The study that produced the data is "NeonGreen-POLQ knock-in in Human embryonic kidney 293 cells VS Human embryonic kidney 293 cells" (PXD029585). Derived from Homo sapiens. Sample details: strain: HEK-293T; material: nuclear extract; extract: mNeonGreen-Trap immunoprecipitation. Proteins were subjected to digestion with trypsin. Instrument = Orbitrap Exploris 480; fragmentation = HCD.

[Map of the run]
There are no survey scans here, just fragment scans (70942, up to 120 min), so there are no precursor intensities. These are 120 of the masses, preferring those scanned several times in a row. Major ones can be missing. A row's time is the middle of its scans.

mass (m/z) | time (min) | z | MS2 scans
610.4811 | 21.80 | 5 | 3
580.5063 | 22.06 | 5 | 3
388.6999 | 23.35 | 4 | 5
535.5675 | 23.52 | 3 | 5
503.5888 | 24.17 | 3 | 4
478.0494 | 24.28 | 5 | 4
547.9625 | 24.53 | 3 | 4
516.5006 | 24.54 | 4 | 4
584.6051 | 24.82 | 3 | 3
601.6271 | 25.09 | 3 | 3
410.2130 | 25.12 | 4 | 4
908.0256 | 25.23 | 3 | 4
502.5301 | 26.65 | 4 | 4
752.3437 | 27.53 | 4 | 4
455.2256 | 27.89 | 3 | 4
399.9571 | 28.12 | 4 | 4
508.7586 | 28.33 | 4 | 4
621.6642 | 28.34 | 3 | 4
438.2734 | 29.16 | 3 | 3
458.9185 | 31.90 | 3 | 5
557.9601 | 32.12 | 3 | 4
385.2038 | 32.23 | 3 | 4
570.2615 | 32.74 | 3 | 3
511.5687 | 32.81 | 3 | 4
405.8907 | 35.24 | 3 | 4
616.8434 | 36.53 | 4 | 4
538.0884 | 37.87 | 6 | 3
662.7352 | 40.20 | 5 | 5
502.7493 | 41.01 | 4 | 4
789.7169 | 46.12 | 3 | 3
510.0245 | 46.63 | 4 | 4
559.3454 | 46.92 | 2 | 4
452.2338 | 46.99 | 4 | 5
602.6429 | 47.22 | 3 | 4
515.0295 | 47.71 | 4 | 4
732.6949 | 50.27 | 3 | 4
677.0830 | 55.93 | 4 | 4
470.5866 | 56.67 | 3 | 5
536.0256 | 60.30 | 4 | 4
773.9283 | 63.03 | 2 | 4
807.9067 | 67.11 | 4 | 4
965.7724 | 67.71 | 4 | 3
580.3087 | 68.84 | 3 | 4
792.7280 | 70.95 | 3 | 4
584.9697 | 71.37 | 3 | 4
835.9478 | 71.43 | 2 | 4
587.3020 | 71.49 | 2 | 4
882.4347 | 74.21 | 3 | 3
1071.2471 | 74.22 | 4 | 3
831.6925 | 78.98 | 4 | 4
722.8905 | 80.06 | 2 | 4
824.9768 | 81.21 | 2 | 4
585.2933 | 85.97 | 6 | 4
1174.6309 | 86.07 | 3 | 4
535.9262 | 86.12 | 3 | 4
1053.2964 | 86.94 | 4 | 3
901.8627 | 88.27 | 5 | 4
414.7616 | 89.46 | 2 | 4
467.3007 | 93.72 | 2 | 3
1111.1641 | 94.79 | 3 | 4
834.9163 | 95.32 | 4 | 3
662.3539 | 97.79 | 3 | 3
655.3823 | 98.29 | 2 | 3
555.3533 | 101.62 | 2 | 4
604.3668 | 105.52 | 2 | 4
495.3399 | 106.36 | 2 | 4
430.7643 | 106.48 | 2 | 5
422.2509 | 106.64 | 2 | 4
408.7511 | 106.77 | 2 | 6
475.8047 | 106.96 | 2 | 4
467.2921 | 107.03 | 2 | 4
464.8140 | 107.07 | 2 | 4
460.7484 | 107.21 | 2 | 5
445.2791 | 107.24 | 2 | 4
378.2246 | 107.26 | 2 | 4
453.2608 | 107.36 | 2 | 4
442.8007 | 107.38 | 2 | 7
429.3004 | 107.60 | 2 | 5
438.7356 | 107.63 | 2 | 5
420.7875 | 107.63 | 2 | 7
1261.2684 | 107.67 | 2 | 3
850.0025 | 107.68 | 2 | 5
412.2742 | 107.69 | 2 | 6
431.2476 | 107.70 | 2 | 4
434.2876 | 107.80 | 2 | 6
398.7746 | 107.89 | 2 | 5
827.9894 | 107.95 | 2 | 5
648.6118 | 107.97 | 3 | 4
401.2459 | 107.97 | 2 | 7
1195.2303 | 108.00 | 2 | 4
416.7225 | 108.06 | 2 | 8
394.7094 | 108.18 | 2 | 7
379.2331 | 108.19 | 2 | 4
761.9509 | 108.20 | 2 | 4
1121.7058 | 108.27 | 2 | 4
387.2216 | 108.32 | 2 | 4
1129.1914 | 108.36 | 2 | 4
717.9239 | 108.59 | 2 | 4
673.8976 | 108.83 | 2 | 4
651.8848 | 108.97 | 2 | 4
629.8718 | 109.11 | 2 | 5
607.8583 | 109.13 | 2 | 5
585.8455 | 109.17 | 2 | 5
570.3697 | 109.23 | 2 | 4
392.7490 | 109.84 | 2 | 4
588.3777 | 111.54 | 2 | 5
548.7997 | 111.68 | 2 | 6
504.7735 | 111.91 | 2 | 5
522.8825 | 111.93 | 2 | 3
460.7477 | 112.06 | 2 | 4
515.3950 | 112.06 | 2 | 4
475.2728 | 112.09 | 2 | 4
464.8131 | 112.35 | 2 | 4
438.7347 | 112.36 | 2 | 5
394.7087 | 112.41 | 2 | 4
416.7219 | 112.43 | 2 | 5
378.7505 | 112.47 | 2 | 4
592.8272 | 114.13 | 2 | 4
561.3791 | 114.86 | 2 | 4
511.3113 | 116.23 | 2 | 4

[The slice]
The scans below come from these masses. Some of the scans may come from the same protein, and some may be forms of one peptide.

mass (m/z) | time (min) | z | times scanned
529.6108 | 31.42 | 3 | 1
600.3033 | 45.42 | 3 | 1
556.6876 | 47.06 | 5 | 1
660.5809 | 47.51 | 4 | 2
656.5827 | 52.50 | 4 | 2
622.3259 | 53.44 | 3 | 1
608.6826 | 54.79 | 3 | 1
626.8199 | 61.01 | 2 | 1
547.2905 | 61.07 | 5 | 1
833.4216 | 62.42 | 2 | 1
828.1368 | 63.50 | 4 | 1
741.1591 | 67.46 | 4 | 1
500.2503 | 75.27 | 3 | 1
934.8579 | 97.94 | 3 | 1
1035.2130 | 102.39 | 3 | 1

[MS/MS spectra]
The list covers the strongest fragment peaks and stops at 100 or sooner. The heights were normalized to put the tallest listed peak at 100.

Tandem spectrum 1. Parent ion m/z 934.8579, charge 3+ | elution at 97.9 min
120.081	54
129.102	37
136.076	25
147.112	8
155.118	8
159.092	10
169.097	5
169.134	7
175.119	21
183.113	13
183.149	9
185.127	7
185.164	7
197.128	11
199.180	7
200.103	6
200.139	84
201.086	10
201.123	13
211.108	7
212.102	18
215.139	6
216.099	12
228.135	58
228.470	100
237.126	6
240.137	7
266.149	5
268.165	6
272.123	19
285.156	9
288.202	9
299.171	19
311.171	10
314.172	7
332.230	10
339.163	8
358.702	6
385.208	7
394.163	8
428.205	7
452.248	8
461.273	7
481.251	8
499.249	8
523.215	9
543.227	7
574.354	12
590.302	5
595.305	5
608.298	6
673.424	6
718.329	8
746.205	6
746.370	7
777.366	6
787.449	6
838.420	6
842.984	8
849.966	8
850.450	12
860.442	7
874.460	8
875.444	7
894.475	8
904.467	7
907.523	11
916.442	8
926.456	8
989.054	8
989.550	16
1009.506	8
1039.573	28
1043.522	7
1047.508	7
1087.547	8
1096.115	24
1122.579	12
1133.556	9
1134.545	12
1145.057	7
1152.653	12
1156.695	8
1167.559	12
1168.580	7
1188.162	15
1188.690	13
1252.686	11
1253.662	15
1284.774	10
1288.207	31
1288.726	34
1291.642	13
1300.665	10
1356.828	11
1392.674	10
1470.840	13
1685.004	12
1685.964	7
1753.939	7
Proposed peptide: NLAEALLTYETLDAKEIQIVLEGKK (confidence 0.99)
Identified fragments: 200.139 -> a2 | 228.135 -> b2 | 129.102 -> y1-H2O | 1288.207 -> y23++ | 1039.573 -> y18++ | 136.076 -> immonium Y | 1096.115 -> y19++ | 272.123 -> int. AEA | 299.171 -> b3 | 989.550 -> y17++ isotope | 1188.162 -> y21++ | 1470.840 -> y13 | 1685.004 -> y15 | 1152.653 -> y20++ | 574.354 -> y5 | 907.523 -> y16++ | 1252.686 -> y22++ | 332.230 -> y3 | 1284.774 -> y11 | 989.054 -> y17++ | 1156.695 -> y10 | 147.112 -> y1 | 394.163 -> int. TYE | 499.249 -> b5 | 842.984 -> y15++ | 461.273 -> y4 | 211.108 -> b2-NH3 | 314.172 -> int. LAE | 385.208 -> int. LAEA | 673.424 -> y6 | 595.305 -> b6-NH3

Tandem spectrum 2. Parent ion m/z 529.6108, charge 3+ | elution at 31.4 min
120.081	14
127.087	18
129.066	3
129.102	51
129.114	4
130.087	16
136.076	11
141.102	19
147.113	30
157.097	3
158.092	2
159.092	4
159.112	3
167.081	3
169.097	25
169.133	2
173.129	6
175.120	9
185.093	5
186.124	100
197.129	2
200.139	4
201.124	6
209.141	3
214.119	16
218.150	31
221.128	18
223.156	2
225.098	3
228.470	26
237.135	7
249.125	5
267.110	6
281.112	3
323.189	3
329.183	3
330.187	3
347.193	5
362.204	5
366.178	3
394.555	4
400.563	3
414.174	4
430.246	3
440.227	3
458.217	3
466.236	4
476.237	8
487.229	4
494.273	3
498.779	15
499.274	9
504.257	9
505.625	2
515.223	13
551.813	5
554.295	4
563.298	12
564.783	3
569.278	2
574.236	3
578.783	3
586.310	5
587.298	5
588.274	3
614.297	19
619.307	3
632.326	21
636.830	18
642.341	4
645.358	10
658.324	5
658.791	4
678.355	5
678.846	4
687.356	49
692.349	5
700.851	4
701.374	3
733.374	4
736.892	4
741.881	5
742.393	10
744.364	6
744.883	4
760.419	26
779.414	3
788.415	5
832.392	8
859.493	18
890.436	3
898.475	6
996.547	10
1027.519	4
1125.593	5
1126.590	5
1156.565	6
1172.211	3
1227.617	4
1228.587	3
Proposed peptide: NVTFEHVKGVEEAK (confidence 0.99)
Identified fragments: 186.124 -> a2 | 129.102 -> y1-H2O | 687.356 -> y12++ | 218.150 -> y2 | 147.113 -> y1 | 760.419 -> y7 | 632.326 -> y6 | 221.128 -> int. TF-CO | 636.830 -> y11++ | 859.493 -> y8 | 214.119 -> b2 | 130.087 -> y1-NH3 | 498.779 -> y9++ | 120.081 -> immonium F | 515.223 -> int. TFEH | 563.298 -> y10++ | 996.547 -> y9 | 476.237 -> y4 | 237.135 -> int. HV | 267.110 -> int. EH | 201.124 -> y2-NH3 | 249.125 -> int. TF | 347.193 -> y3 | 1126.590 -> y10 isotope | 1125.593 -> y10 | 678.355 -> y12-H2O++ | 554.295 -> y10-H2O++ | 678.846 -> y12-NH3++ | 736.892 -> y13++ | 200.139 -> y2-H2O | 366.178 -> int. EHV | 329.183 -> y3-H2O | 494.273 -> int. EHVK | 157.097 -> int. GV | 430.246 -> y8++ | 209.141 -> int. HV-CO

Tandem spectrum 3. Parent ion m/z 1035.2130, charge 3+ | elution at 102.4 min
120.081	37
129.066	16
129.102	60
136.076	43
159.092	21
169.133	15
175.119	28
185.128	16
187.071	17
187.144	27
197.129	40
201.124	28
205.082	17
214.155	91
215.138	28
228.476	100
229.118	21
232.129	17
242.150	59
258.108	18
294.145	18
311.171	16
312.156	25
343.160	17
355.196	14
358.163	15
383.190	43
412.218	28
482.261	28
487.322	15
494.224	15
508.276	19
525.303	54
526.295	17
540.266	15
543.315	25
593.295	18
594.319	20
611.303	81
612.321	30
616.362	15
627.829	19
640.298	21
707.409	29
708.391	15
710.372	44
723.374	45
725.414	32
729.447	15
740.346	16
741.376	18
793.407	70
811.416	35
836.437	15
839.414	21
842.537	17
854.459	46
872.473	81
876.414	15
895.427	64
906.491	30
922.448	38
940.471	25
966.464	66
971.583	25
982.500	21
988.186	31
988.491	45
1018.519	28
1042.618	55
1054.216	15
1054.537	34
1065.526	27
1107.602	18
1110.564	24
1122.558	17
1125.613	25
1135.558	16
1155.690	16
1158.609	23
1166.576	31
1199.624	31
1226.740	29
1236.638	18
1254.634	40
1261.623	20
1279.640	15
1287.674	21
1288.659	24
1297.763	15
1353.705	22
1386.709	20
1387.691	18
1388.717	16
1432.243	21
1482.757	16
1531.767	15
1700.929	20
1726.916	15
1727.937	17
Proposed peptide: QISAQEFDEQKVSTSQAAIAELLENIIK (confidence 0.90)
Identified fragments: 214.155 -> a2 | 966.464 -> b18-NH3++ | 895.427 -> b16-NH3++ | 129.102 -> y1-H2O | 242.150 -> b2 | 1042.618 -> y9 | 383.190 -> b4-NH3 | 120.081 -> immonium F | 1226.740 -> y11 | 187.144 -> y3++ | 312.156 -> b3-NH3 | 971.583 -> y8 | 1288.659 -> y23++ | 640.298 -> b6-NH3 | 1700.929 -> y16 | 1122.558 -> b21-H2O++ | 842.537 -> y7 | 311.171 -> b3-H2O | 1155.690 -> y10 | 616.362 -> y5 | 487.322 -> y4 | 1297.763 -> y12 | 729.447 -> y6
Looks chimeric with: QITSISIEPGVEVEVTIADA/2 at m/z 1036.04, with 205.082 -> y2 | 543.315 -> b5 | 872.473 -> b8 | 1125.613 -> b11 | 1482.757 -> b14

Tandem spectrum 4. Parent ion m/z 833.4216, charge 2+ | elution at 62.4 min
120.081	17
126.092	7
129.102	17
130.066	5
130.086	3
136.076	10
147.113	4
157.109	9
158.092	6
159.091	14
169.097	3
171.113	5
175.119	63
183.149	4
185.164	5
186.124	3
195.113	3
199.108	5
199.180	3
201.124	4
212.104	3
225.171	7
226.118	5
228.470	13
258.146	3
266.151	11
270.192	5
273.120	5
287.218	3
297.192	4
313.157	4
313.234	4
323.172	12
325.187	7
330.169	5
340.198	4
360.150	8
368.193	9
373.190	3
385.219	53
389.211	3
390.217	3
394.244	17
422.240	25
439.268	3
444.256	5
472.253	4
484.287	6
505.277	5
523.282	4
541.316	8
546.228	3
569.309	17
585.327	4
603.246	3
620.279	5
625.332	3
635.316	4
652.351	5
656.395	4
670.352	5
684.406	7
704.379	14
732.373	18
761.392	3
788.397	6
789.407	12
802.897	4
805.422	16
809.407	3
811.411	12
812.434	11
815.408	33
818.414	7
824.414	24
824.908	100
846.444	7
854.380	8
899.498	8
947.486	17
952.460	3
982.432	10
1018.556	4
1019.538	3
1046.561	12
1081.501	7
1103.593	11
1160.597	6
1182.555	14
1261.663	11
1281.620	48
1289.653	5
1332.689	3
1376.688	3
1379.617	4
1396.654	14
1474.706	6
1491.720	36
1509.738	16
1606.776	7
Proposed peptide: RLDVTVQSFGWSDR (confidence 0.99)
Identified fragments: 824.908 -> p-NH3++ | 175.119 -> y1 | 385.219 -> b3 | 1281.620 -> y11 | 1491.720 -> b13 | 824.414 -> p-H2O++ | 120.081 -> immonium F | 1509.738 -> y13 | 159.091 -> immonium W | 1396.654 -> y12 | 1182.555 -> y10 | 1046.561 -> b9 | 1261.663 -> a11 | 1103.593 -> b10 | 982.432 -> y8 | 157.109 -> y1-H2O | 368.193 -> b3-NH3 | 899.498 -> b8 | 854.380 -> y7 | 360.150 -> y3-NH3 | 684.406 -> b6 | 1081.501 -> y9 | 158.092 -> y1-NH3 | 484.287 -> b4 | 1474.706 -> b13-NH3 | 620.279 -> y5 | 270.192 -> b2 | 1289.653 -> b11 | 273.120 -> y2-NH3 | 585.327 -> b5 | 201.124 -> int. VT | 1379.617 -> y12-NH3 | 546.228 -> y4-NH3 | 1376.688 -> b12 | 603.246 -> y5-NH3

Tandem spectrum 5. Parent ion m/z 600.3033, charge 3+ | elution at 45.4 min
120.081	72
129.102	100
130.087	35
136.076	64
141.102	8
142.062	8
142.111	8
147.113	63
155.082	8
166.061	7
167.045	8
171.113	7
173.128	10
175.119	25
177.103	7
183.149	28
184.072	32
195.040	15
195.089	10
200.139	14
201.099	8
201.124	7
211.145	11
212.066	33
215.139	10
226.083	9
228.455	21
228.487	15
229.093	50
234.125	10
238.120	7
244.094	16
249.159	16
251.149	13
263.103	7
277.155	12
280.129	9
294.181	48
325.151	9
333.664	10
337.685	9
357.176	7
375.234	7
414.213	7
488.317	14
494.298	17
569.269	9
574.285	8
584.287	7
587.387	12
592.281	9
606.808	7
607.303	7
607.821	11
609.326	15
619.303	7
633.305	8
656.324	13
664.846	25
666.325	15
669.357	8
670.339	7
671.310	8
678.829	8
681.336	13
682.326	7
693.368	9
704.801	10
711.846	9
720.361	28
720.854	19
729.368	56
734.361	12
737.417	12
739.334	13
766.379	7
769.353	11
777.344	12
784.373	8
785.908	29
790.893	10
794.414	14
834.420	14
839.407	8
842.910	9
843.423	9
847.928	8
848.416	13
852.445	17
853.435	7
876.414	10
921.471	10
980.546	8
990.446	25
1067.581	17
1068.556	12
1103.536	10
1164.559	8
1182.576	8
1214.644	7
Proposed peptide: NNIENFSKDKDSIFK (confidence 0.99)
Identified fragments: 129.102 -> y1-H2O | 120.081 -> immonium F | 147.113 -> y1 | 729.368 -> y12++ | 229.093 -> b2 | 294.181 -> y2 | 130.087 -> y1-NH3 | 212.066 -> b2-NH3 | 785.908 -> y13++ | 720.361 -> y12-H2O++ | 664.846 -> y11++ | 720.854 -> y12-NH3++ | 852.445 -> y7 | 1067.581 -> y9 | 494.298 -> y4 | 609.326 -> y5 | 737.417 -> y6 | 277.155 -> y2-NH3 | 607.821 -> y10++ | 325.151 -> b3-NH3 | 201.099 -> a2 | 980.546 -> y8 | 357.176 -> int. NIE | 1214.644 -> y10

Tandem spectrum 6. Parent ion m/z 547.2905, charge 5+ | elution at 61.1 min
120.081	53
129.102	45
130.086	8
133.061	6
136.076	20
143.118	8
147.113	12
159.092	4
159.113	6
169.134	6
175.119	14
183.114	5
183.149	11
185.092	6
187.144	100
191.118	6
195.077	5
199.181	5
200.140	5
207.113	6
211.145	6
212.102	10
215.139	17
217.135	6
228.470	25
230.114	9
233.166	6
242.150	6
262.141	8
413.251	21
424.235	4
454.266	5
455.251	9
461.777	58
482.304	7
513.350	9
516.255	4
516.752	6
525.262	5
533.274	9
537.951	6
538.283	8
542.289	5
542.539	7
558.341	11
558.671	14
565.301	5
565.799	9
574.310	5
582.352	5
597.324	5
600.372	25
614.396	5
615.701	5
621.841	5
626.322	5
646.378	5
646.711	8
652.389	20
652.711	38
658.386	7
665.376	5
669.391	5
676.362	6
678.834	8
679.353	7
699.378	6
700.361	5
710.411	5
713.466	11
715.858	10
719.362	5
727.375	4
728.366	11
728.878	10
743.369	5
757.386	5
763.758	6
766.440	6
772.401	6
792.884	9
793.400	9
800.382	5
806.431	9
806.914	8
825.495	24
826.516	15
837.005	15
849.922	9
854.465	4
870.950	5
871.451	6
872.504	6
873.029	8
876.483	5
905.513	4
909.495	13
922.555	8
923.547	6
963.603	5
Proposed peptide: no reliable match

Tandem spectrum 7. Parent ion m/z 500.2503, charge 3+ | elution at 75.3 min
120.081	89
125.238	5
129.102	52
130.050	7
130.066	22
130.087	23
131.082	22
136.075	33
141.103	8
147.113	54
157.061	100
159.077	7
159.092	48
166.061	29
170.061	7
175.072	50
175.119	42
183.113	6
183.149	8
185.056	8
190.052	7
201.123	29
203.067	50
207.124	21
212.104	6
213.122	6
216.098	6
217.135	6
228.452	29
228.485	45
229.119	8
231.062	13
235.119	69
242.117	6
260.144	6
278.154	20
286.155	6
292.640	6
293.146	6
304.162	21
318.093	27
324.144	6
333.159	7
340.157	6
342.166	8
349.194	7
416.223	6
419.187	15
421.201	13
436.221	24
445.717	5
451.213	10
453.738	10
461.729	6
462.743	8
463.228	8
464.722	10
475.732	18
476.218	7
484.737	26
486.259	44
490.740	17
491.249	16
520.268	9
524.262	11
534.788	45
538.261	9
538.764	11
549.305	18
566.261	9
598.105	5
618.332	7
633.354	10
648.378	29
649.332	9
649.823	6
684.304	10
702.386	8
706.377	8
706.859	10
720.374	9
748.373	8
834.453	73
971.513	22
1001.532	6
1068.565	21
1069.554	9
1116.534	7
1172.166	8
Proposed peptide: SDDLPHWVLSAMK (confidence 0.99)
Identified fragments: 834.453 -> y7 | 147.113 -> y1 | 129.102 -> y1-H2O | 203.067 -> b2 | 175.072 -> a2 | 159.092 -> immonium W | 534.788 -> y9++ | 486.259 -> y8++ | 648.378 -> y6 | 318.093 -> b3 | 436.221 -> y4 | 130.087 -> y1-NH3 | 971.513 -> y8 | 1068.565 -> y9 | 278.154 -> y2 | 549.305 -> y5 | 421.201 -> int. PHW | 633.354 -> int. PHWVL | 520.268 -> int. PHWV | 185.056 -> b2-H2O | 463.228 -> int. DLPH | 349.194 -> y3 | 324.144 -> b6-H2O++ | 260.144 -> y2-H2O

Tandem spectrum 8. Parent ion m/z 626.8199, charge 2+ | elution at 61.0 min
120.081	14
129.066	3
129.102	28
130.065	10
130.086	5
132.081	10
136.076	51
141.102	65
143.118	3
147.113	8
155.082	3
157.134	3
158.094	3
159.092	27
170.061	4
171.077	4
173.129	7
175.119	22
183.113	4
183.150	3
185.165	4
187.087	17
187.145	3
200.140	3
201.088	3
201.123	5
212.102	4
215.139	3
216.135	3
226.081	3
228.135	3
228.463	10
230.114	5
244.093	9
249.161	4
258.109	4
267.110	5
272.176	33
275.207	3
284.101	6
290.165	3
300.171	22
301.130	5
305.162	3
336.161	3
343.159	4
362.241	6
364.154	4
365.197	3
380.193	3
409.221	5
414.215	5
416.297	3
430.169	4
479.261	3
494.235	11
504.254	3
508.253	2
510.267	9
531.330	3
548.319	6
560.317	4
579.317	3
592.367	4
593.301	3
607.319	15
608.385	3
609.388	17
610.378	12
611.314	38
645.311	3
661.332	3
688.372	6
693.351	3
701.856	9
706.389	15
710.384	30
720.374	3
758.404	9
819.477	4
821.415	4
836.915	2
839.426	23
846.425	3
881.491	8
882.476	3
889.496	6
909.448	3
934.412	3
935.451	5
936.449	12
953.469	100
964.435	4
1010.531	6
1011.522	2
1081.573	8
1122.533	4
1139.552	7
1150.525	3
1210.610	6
Proposed peptide: LWNEVTTSFR (confidence 0.99)
Identified fragments: 953.469 -> y8 | 611.314 -> y5 | 272.176 -> a2 | 710.384 -> y6 | 159.092 -> immonium W | 839.426 -> y7 | 175.119 -> y1 | 300.171 -> b2 | 120.081 -> immonium F | 936.449 -> y8-NH3 | 244.093 -> int. NE | 510.267 -> y4 | 173.129 -> int. VT-CO | 1139.552 -> y9 | 935.451 -> y8-H2O | 301.130 -> int. WN | 409.221 -> y3 | 201.123 -> int. VT | 414.215 -> b3 | 343.159 -> int. NEV | 183.113 -> int. VT-H2O | 821.415 -> y7-H2O | 430.169 -> int. WNE | 158.094 -> y1-NH3 | 693.351 -> y6-NH3 | 226.081 -> int. NE-H2O | 593.301 -> y5-H2O | 305.162 -> y2-NH3

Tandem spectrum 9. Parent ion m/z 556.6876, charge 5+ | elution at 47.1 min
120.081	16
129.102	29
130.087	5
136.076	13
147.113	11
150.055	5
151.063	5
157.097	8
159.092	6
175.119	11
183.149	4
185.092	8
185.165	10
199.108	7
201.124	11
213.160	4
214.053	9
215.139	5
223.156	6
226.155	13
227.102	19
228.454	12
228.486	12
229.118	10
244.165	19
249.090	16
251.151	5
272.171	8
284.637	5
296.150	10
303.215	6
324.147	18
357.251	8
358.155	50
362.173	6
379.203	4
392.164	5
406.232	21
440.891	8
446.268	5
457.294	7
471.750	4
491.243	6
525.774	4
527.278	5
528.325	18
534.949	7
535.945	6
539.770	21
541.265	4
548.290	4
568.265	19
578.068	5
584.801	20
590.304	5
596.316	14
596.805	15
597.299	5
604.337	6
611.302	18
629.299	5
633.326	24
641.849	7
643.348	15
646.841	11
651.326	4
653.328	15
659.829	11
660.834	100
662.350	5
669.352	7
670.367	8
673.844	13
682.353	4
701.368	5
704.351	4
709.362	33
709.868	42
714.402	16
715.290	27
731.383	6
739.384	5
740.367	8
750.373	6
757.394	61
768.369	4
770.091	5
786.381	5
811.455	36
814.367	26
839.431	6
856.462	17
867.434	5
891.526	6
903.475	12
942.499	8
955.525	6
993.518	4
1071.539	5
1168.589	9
Proposed peptide: VPDRGGRPNEIEPPPPEMPPWQKR (confidence 0.99)
Identified fragments: 660.834 -> b12++ | 709.868 -> b13++ isotope | 811.455 -> y6 | 709.362 -> b13++ | 633.326 -> y10++ | 539.770 -> b10++ | 406.232 -> y6++ | 584.801 -> y9++ | 714.402 -> y5 | 596.316 -> b11++ | 175.119 -> y1 | 1168.589 -> y9 | 440.891 -> b12+++ | 942.499 -> y7 | 303.215 -> y2 | 159.092 -> immonium W | 786.381 -> y13-NH3++ | 1071.539 -> y8 | 471.750 -> y7++
Looks chimeric with: HWPFM[Oxidation]VVNDAGRPK/3 at m/z 557.28, with 147.113 -> y1 | 244.165 -> y2 | 324.147 -> b2 | 528.325 -> y5 | 568.265 -> b4 | 643.348 -> y6 | 757.394 -> y7 | 814.367 -> b6 | 856.462 -> y8 | 955.525 -> y9

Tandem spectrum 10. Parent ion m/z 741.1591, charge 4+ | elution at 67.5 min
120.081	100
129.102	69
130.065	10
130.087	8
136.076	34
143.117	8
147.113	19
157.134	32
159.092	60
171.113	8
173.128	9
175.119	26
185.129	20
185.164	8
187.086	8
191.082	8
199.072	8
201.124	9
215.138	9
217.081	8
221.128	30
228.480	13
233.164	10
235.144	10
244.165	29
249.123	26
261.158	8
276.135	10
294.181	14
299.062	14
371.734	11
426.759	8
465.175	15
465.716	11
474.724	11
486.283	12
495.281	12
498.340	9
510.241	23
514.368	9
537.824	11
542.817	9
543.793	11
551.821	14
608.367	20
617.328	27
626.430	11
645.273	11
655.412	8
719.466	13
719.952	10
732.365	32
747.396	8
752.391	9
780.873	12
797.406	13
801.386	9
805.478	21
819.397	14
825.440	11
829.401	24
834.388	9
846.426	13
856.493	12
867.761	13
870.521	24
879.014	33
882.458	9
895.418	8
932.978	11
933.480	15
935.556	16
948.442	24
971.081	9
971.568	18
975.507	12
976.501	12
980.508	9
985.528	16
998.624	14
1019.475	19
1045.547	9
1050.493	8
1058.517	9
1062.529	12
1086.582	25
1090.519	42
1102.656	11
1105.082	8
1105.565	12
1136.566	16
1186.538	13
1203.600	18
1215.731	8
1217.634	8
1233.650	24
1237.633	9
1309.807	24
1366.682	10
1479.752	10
Proposed peptide: RFPTTESEAALFGDKPTIKQPMLILR as its M+2 isotope (confidence 0.99)
Identified fragments: 120.081 -> immonium F | 1090.519 -> b10 | 879.014 -> y15++ | 732.365 -> b6 | 175.119 -> y1 | 948.442 -> b8 | 1309.807 -> y11 | 870.521 -> y7 | 510.241 -> b9++ | 805.478 -> y14++ | 1019.475 -> b9 | 1203.600 -> b11 | 935.556 -> y16++ | 819.397 -> b7 | 998.624 -> y8 | 719.466 -> y12++ | 465.716 -> b8-H2O++ | 645.273 -> int. PTTESE | 474.724 -> b8++ | 371.734 -> y6++ | 801.386 -> b7-H2O | 514.368 -> y4 | 1045.547 -> b19++ | 971.081 -> y17++ | 655.412 -> y11++

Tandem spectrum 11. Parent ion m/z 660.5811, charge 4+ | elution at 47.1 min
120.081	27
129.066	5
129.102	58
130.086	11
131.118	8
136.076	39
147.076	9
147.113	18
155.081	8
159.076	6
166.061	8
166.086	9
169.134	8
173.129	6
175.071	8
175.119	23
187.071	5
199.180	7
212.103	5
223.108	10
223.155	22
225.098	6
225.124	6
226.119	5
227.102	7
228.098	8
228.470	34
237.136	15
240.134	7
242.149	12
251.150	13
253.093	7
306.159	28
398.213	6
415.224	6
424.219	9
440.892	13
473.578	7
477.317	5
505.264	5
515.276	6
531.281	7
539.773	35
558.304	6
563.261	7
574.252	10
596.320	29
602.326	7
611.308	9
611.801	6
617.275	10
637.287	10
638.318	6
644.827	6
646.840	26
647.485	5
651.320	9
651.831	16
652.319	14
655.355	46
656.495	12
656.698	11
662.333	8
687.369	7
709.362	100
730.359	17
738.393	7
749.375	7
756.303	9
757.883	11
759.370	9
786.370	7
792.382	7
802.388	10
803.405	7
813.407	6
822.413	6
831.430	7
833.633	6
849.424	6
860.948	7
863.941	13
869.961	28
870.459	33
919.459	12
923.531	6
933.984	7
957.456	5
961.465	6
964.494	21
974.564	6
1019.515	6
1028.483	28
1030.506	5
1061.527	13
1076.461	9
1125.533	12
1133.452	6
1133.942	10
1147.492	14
Compared with scan 9, the neutral mass is about 140.11 Da lighter. Shared peaks include that scan's b10++, b11++, b12+++ and b13++. Moved by the same mass: that scan's y7 to 802.388 (y6 here), y9 to 1028.483 (y8 here).
Proposed peptide: VPDRGGRPNEIEPPPPEM[Oxidation]PPWQK (confidence 0.99)
Identified fragments: 709.362 -> b13++ | 129.102 -> y1-H2O | 655.355 -> y5 | 539.773 -> b10++ | 596.320 -> b11++ | 1028.483 -> y8 | 147.113 -> y1 | 651.831 -> b12-H2O++ | 652.319 -> b12-NH3++ | 440.892 -> b12+++ | 1061.527 -> b10-NH3 | 919.459 -> b17++ | 1125.533 -> y9 | 757.883 -> b14++ | 130.086 -> y1-NH3 | 802.388 -> y6 | 651.320 -> y11-H2O++ | 169.134 -> a2 | 662.333 -> b18+++ | 749.375 -> b14-NH3++ | 738.393 -> b7 | 611.801 -> y10++ | 638.318 -> y5-NH3 | 558.304 -> y4 | 226.119 -> b4-NH3++

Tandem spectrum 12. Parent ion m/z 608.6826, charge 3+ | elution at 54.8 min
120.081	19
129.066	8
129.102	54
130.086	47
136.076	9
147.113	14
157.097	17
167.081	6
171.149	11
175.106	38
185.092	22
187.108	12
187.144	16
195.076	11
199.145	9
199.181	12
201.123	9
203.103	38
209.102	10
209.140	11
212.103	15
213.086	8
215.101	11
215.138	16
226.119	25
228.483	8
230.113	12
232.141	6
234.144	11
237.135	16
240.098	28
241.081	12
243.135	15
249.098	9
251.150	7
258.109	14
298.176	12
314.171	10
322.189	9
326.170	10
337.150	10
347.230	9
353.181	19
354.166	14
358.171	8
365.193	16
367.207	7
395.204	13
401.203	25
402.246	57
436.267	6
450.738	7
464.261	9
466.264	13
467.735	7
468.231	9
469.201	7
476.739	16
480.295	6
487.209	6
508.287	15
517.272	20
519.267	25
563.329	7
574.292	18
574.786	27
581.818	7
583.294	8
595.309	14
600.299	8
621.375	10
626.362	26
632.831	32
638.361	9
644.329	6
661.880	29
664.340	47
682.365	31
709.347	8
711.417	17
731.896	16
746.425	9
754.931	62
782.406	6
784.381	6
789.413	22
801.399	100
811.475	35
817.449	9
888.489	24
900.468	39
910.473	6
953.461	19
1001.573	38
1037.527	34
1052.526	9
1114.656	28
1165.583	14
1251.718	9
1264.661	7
Proposed peptide: TTISVAHLLAARQDLSK (confidence 0.99)
Identified fragments: 754.931 -> y14++ | 129.102 -> y1-H2O | 130.086 -> y1-NH3 | 175.106 -> a2 | 1001.573 -> y9 | 203.103 -> b2 | 811.475 -> y15++ | 661.880 -> y12++ | 1114.656 -> y10 | 626.362 -> y11++ | 888.489 -> y8 | 185.092 -> b2-H2O | 711.417 -> y13++ | 147.113 -> y1 | 395.204 -> int. SVAH | 298.176 -> b3-H2O | 234.144 -> y2 | 1251.718 -> y11 | 322.189 -> int. AHL | 817.449 -> y7 | 347.230 -> y3
Looks chimeric with: QEILENKDVVVQHVHFDGLGR/4 at m/z 608.82, with 232.141 -> y2 | 258.109 -> b2 | 402.246 -> y4 | 517.272 -> y5 | 664.340 -> y6 | 801.399 -> y7 | 900.468 -> y8 | 1037.527 -> y9 | 1165.583 -> y10 | 1264.661 -> y11

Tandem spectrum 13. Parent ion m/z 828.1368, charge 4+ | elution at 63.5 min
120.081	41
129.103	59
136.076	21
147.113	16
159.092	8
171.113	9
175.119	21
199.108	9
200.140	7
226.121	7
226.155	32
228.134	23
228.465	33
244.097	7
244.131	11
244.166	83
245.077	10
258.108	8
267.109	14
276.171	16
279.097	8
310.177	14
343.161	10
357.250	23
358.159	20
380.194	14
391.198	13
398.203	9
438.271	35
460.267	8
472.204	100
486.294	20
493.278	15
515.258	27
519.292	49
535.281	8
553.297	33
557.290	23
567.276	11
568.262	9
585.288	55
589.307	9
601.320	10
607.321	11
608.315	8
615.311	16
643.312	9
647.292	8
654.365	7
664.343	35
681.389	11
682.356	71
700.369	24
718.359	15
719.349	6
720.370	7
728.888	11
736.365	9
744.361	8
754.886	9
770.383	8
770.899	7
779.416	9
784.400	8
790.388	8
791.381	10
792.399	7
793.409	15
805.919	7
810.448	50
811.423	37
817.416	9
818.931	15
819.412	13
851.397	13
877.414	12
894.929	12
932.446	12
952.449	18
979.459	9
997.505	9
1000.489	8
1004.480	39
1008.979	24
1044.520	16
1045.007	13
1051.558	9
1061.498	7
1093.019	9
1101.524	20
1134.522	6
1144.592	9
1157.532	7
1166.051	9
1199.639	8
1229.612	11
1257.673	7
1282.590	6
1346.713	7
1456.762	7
Proposed peptide: HEIINEDQENAIDNRELSQEDVEEVWR (confidence 0.99)
Identified fragments: 1008.979 -> y16++ | 175.119 -> y1 | 1101.524 -> y18++ | 952.449 -> y15++ | 1044.520 -> y17++ | 493.278 -> b4 | 718.359 -> y5 | 380.194 -> b3 | 267.109 -> b2 | 851.397 -> b7 | 932.446 -> y7 | 894.929 -> y14++ | 607.321 -> b5 | 817.416 -> y6 | 736.365 -> b6 | 1093.019 -> y18-NH3++ | 979.459 -> b8 | 1166.051 -> y19++ | 589.307 -> y4 | 1000.489 -> y16-NH3++ | 460.267 -> y3 | 159.092 -> immonium W | 647.292 -> b11++ | 1061.498 -> y8 | 1157.532 -> y19-NH3++ | 719.349 -> b6-NH3

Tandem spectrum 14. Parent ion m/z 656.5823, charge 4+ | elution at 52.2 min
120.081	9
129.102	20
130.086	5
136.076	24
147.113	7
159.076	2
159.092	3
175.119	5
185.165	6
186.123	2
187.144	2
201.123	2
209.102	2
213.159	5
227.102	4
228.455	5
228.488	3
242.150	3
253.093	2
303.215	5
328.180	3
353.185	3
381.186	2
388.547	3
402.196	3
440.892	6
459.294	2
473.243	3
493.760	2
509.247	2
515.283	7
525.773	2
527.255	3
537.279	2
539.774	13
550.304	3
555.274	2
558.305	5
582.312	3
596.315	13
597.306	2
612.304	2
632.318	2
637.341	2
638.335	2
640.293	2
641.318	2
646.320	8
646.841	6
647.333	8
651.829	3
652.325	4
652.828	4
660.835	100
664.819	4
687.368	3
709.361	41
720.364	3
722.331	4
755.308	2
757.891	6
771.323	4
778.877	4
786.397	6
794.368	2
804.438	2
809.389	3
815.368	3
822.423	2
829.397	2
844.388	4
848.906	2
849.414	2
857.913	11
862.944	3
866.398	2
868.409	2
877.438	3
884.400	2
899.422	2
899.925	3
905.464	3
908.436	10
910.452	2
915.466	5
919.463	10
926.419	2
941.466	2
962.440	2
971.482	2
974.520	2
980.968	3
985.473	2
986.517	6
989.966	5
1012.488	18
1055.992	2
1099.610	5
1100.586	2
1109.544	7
Relative to scan 11, this peptide measures about 16.00 Da lighter. Recurring here: that scan's b10++, b11++, b12+++, b13++, b14++, b17++, y1 and y4. Shifted by that mass: scan 11's y6 to 786.397, y8 to 1012.488, y9 to 1109.544.
Proposed peptide: VPDRGGRPNEIEPPPPEMPPWQK (confidence 0.90)
Identified fragments: 660.835 -> b12++ | 709.361 -> b13++ | 129.102 -> y1-H2O | 1012.488 -> y8 | 539.774 -> b10++ | 596.315 -> b11++ | 919.463 -> b17++ | 147.113 -> y1 | 1109.544 -> y9 | 440.892 -> b12+++ | 757.891 -> b14++ | 786.397 -> y6 | 558.305 -> y4 | 130.086 -> y1-NH3 | 652.828 -> y11++ isotope | 227.102 -> int. EP | 652.325 -> y11++ | 328.180 -> y5++ | 159.092 -> immonium W | 473.243 -> b13+++ | 651.829 -> b12-H2O++ | 638.335 -> y5-NH3 | 555.274 -> y9++ | 829.397 -> y14-NH3++ | 509.247 -> int. PPWQ | 910.452 -> b17-H2O++

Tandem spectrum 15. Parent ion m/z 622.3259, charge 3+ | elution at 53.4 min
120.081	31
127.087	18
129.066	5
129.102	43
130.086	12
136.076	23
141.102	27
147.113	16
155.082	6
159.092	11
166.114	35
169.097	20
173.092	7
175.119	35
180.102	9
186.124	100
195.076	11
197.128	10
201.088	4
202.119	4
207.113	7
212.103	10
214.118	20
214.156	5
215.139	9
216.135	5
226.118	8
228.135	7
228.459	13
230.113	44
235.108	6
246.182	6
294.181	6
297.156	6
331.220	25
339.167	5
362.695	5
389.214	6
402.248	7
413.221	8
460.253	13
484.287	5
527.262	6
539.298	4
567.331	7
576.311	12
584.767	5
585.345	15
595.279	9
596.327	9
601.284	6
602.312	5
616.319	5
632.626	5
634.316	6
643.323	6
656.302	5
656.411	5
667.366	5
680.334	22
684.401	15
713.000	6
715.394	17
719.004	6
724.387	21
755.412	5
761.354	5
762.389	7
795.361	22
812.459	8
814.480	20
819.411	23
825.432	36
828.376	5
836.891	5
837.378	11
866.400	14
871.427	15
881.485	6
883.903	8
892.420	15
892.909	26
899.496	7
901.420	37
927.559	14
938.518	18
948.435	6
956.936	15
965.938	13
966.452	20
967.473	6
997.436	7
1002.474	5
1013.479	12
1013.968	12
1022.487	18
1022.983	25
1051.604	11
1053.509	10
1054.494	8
Against scan 4, the neutral mass is about 199.13 Da heavier. Recurring here: scan 4's b4, b6 and b8. Shifted by that mass: scan 4's y5 to 819.411 (y7 here), y7 to 1053.509 (y9 here).
Proposed peptide: RLDVTVQSFGWSDRAK (confidence 0.99)
Identified fragments: 129.102 -> y1-H2O | 120.081 -> immonium F | 819.411 -> y7 | 680.334 -> b12-NH3++ | 127.087 -> b2-NH3++ | 147.113 -> y1 | 585.345 -> b5 | 684.401 -> b6 | 576.311 -> y5 | 130.086 -> y1-NH3 | 159.092 -> immonium W | 1053.509 -> y9 | 812.459 -> b7 | 567.331 -> b5-H2O | 899.496 -> b8 | 762.389 -> y6 | 881.485 -> b8-H2O | 527.262 -> y9++ | 656.411 -> a6 | 484.287 -> b4 | 616.319 -> p-H2O+++
Looks chimeric with: KSVTGEIVLITGAGHGIGR/3 at m/z 622.36, with 175.119 -> y1 | 216.135 -> b2 | 402.248 -> y4 | 596.327 -> y6 | 602.312 -> b6 | 667.366 -> y7 | 715.394 -> b7 | 724.387 -> y8 | 825.432 -> y9 | 938.518 -> y10 | 1051.604 -> y11

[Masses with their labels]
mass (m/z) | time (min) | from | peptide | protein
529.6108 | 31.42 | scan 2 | NVTFEHVKGVEEAK | YME1L1
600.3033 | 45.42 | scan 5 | NNIENFSKDKDSIFK | DEPDC1
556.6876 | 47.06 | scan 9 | VPDRGGRPNEIEPPPPEMPPWQKR | FAM98A (or a close relative)
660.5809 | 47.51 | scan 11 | VPDRGGRPNEIEPPPPEM[Oxidation]PPWQK | FAM98A (or a close relative)
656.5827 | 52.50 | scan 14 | VPDRGGRPNEIEPPPPEMPPWQK | FAM98A (or a close relative)
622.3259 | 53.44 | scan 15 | RLDVTVQSFGWSDRAK | FAM98A (or a close relative)
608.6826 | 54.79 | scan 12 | TTISVAHLLAARQDLSK | FAM98A
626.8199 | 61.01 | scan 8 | LWNEVTTSFR | DEPDC1
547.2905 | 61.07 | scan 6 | unknown | -
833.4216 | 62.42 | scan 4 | RLDVTVQSFGWSDR | FAM98A (or a close relative)
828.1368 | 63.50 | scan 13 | HEIINEDQENAIDNRELSQEDVEEVWR | DEPDC1
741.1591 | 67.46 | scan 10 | RFPTTESEAALFGDKPTIKQPMLILR as its M+2 isotope | DEPDC1
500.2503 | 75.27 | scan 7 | SDDLPHWVLSAMK | DEPDC1
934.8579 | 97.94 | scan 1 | NLAEALLTYETLDAKEIQIVLEGKK | YME1L1
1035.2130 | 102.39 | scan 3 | QISAQEFDEQKVSTSQAAIAELLENIIK | DEPDC1

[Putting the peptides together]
- Scans 1 and 2: 2 peptides of ATP-dependent zinc metalloprotease YME1L1 (YME1L1, Q96TA2). These scans cover residues 335-348 and 745-769 of its 773 residues.
- Scans 3, 5, 7, 8, 10 and 13: 6 peptides of DEP domain-containing protein 1A (DEPDC1, Q5TB30). These scans cover residues 16-25, 125-139, 165-191, 240-252, 724-751 and 778-803 of its 811 residues.
- Scans 4, 9, 11, 12, 14 and 15: 5 peptides of Protein FAM98A (FAM98A, Q8NCA5). These scans cover residues 225-240, 261-277 and 302-325 of its 518 residues. 4 of the peptides could also come from a close relative.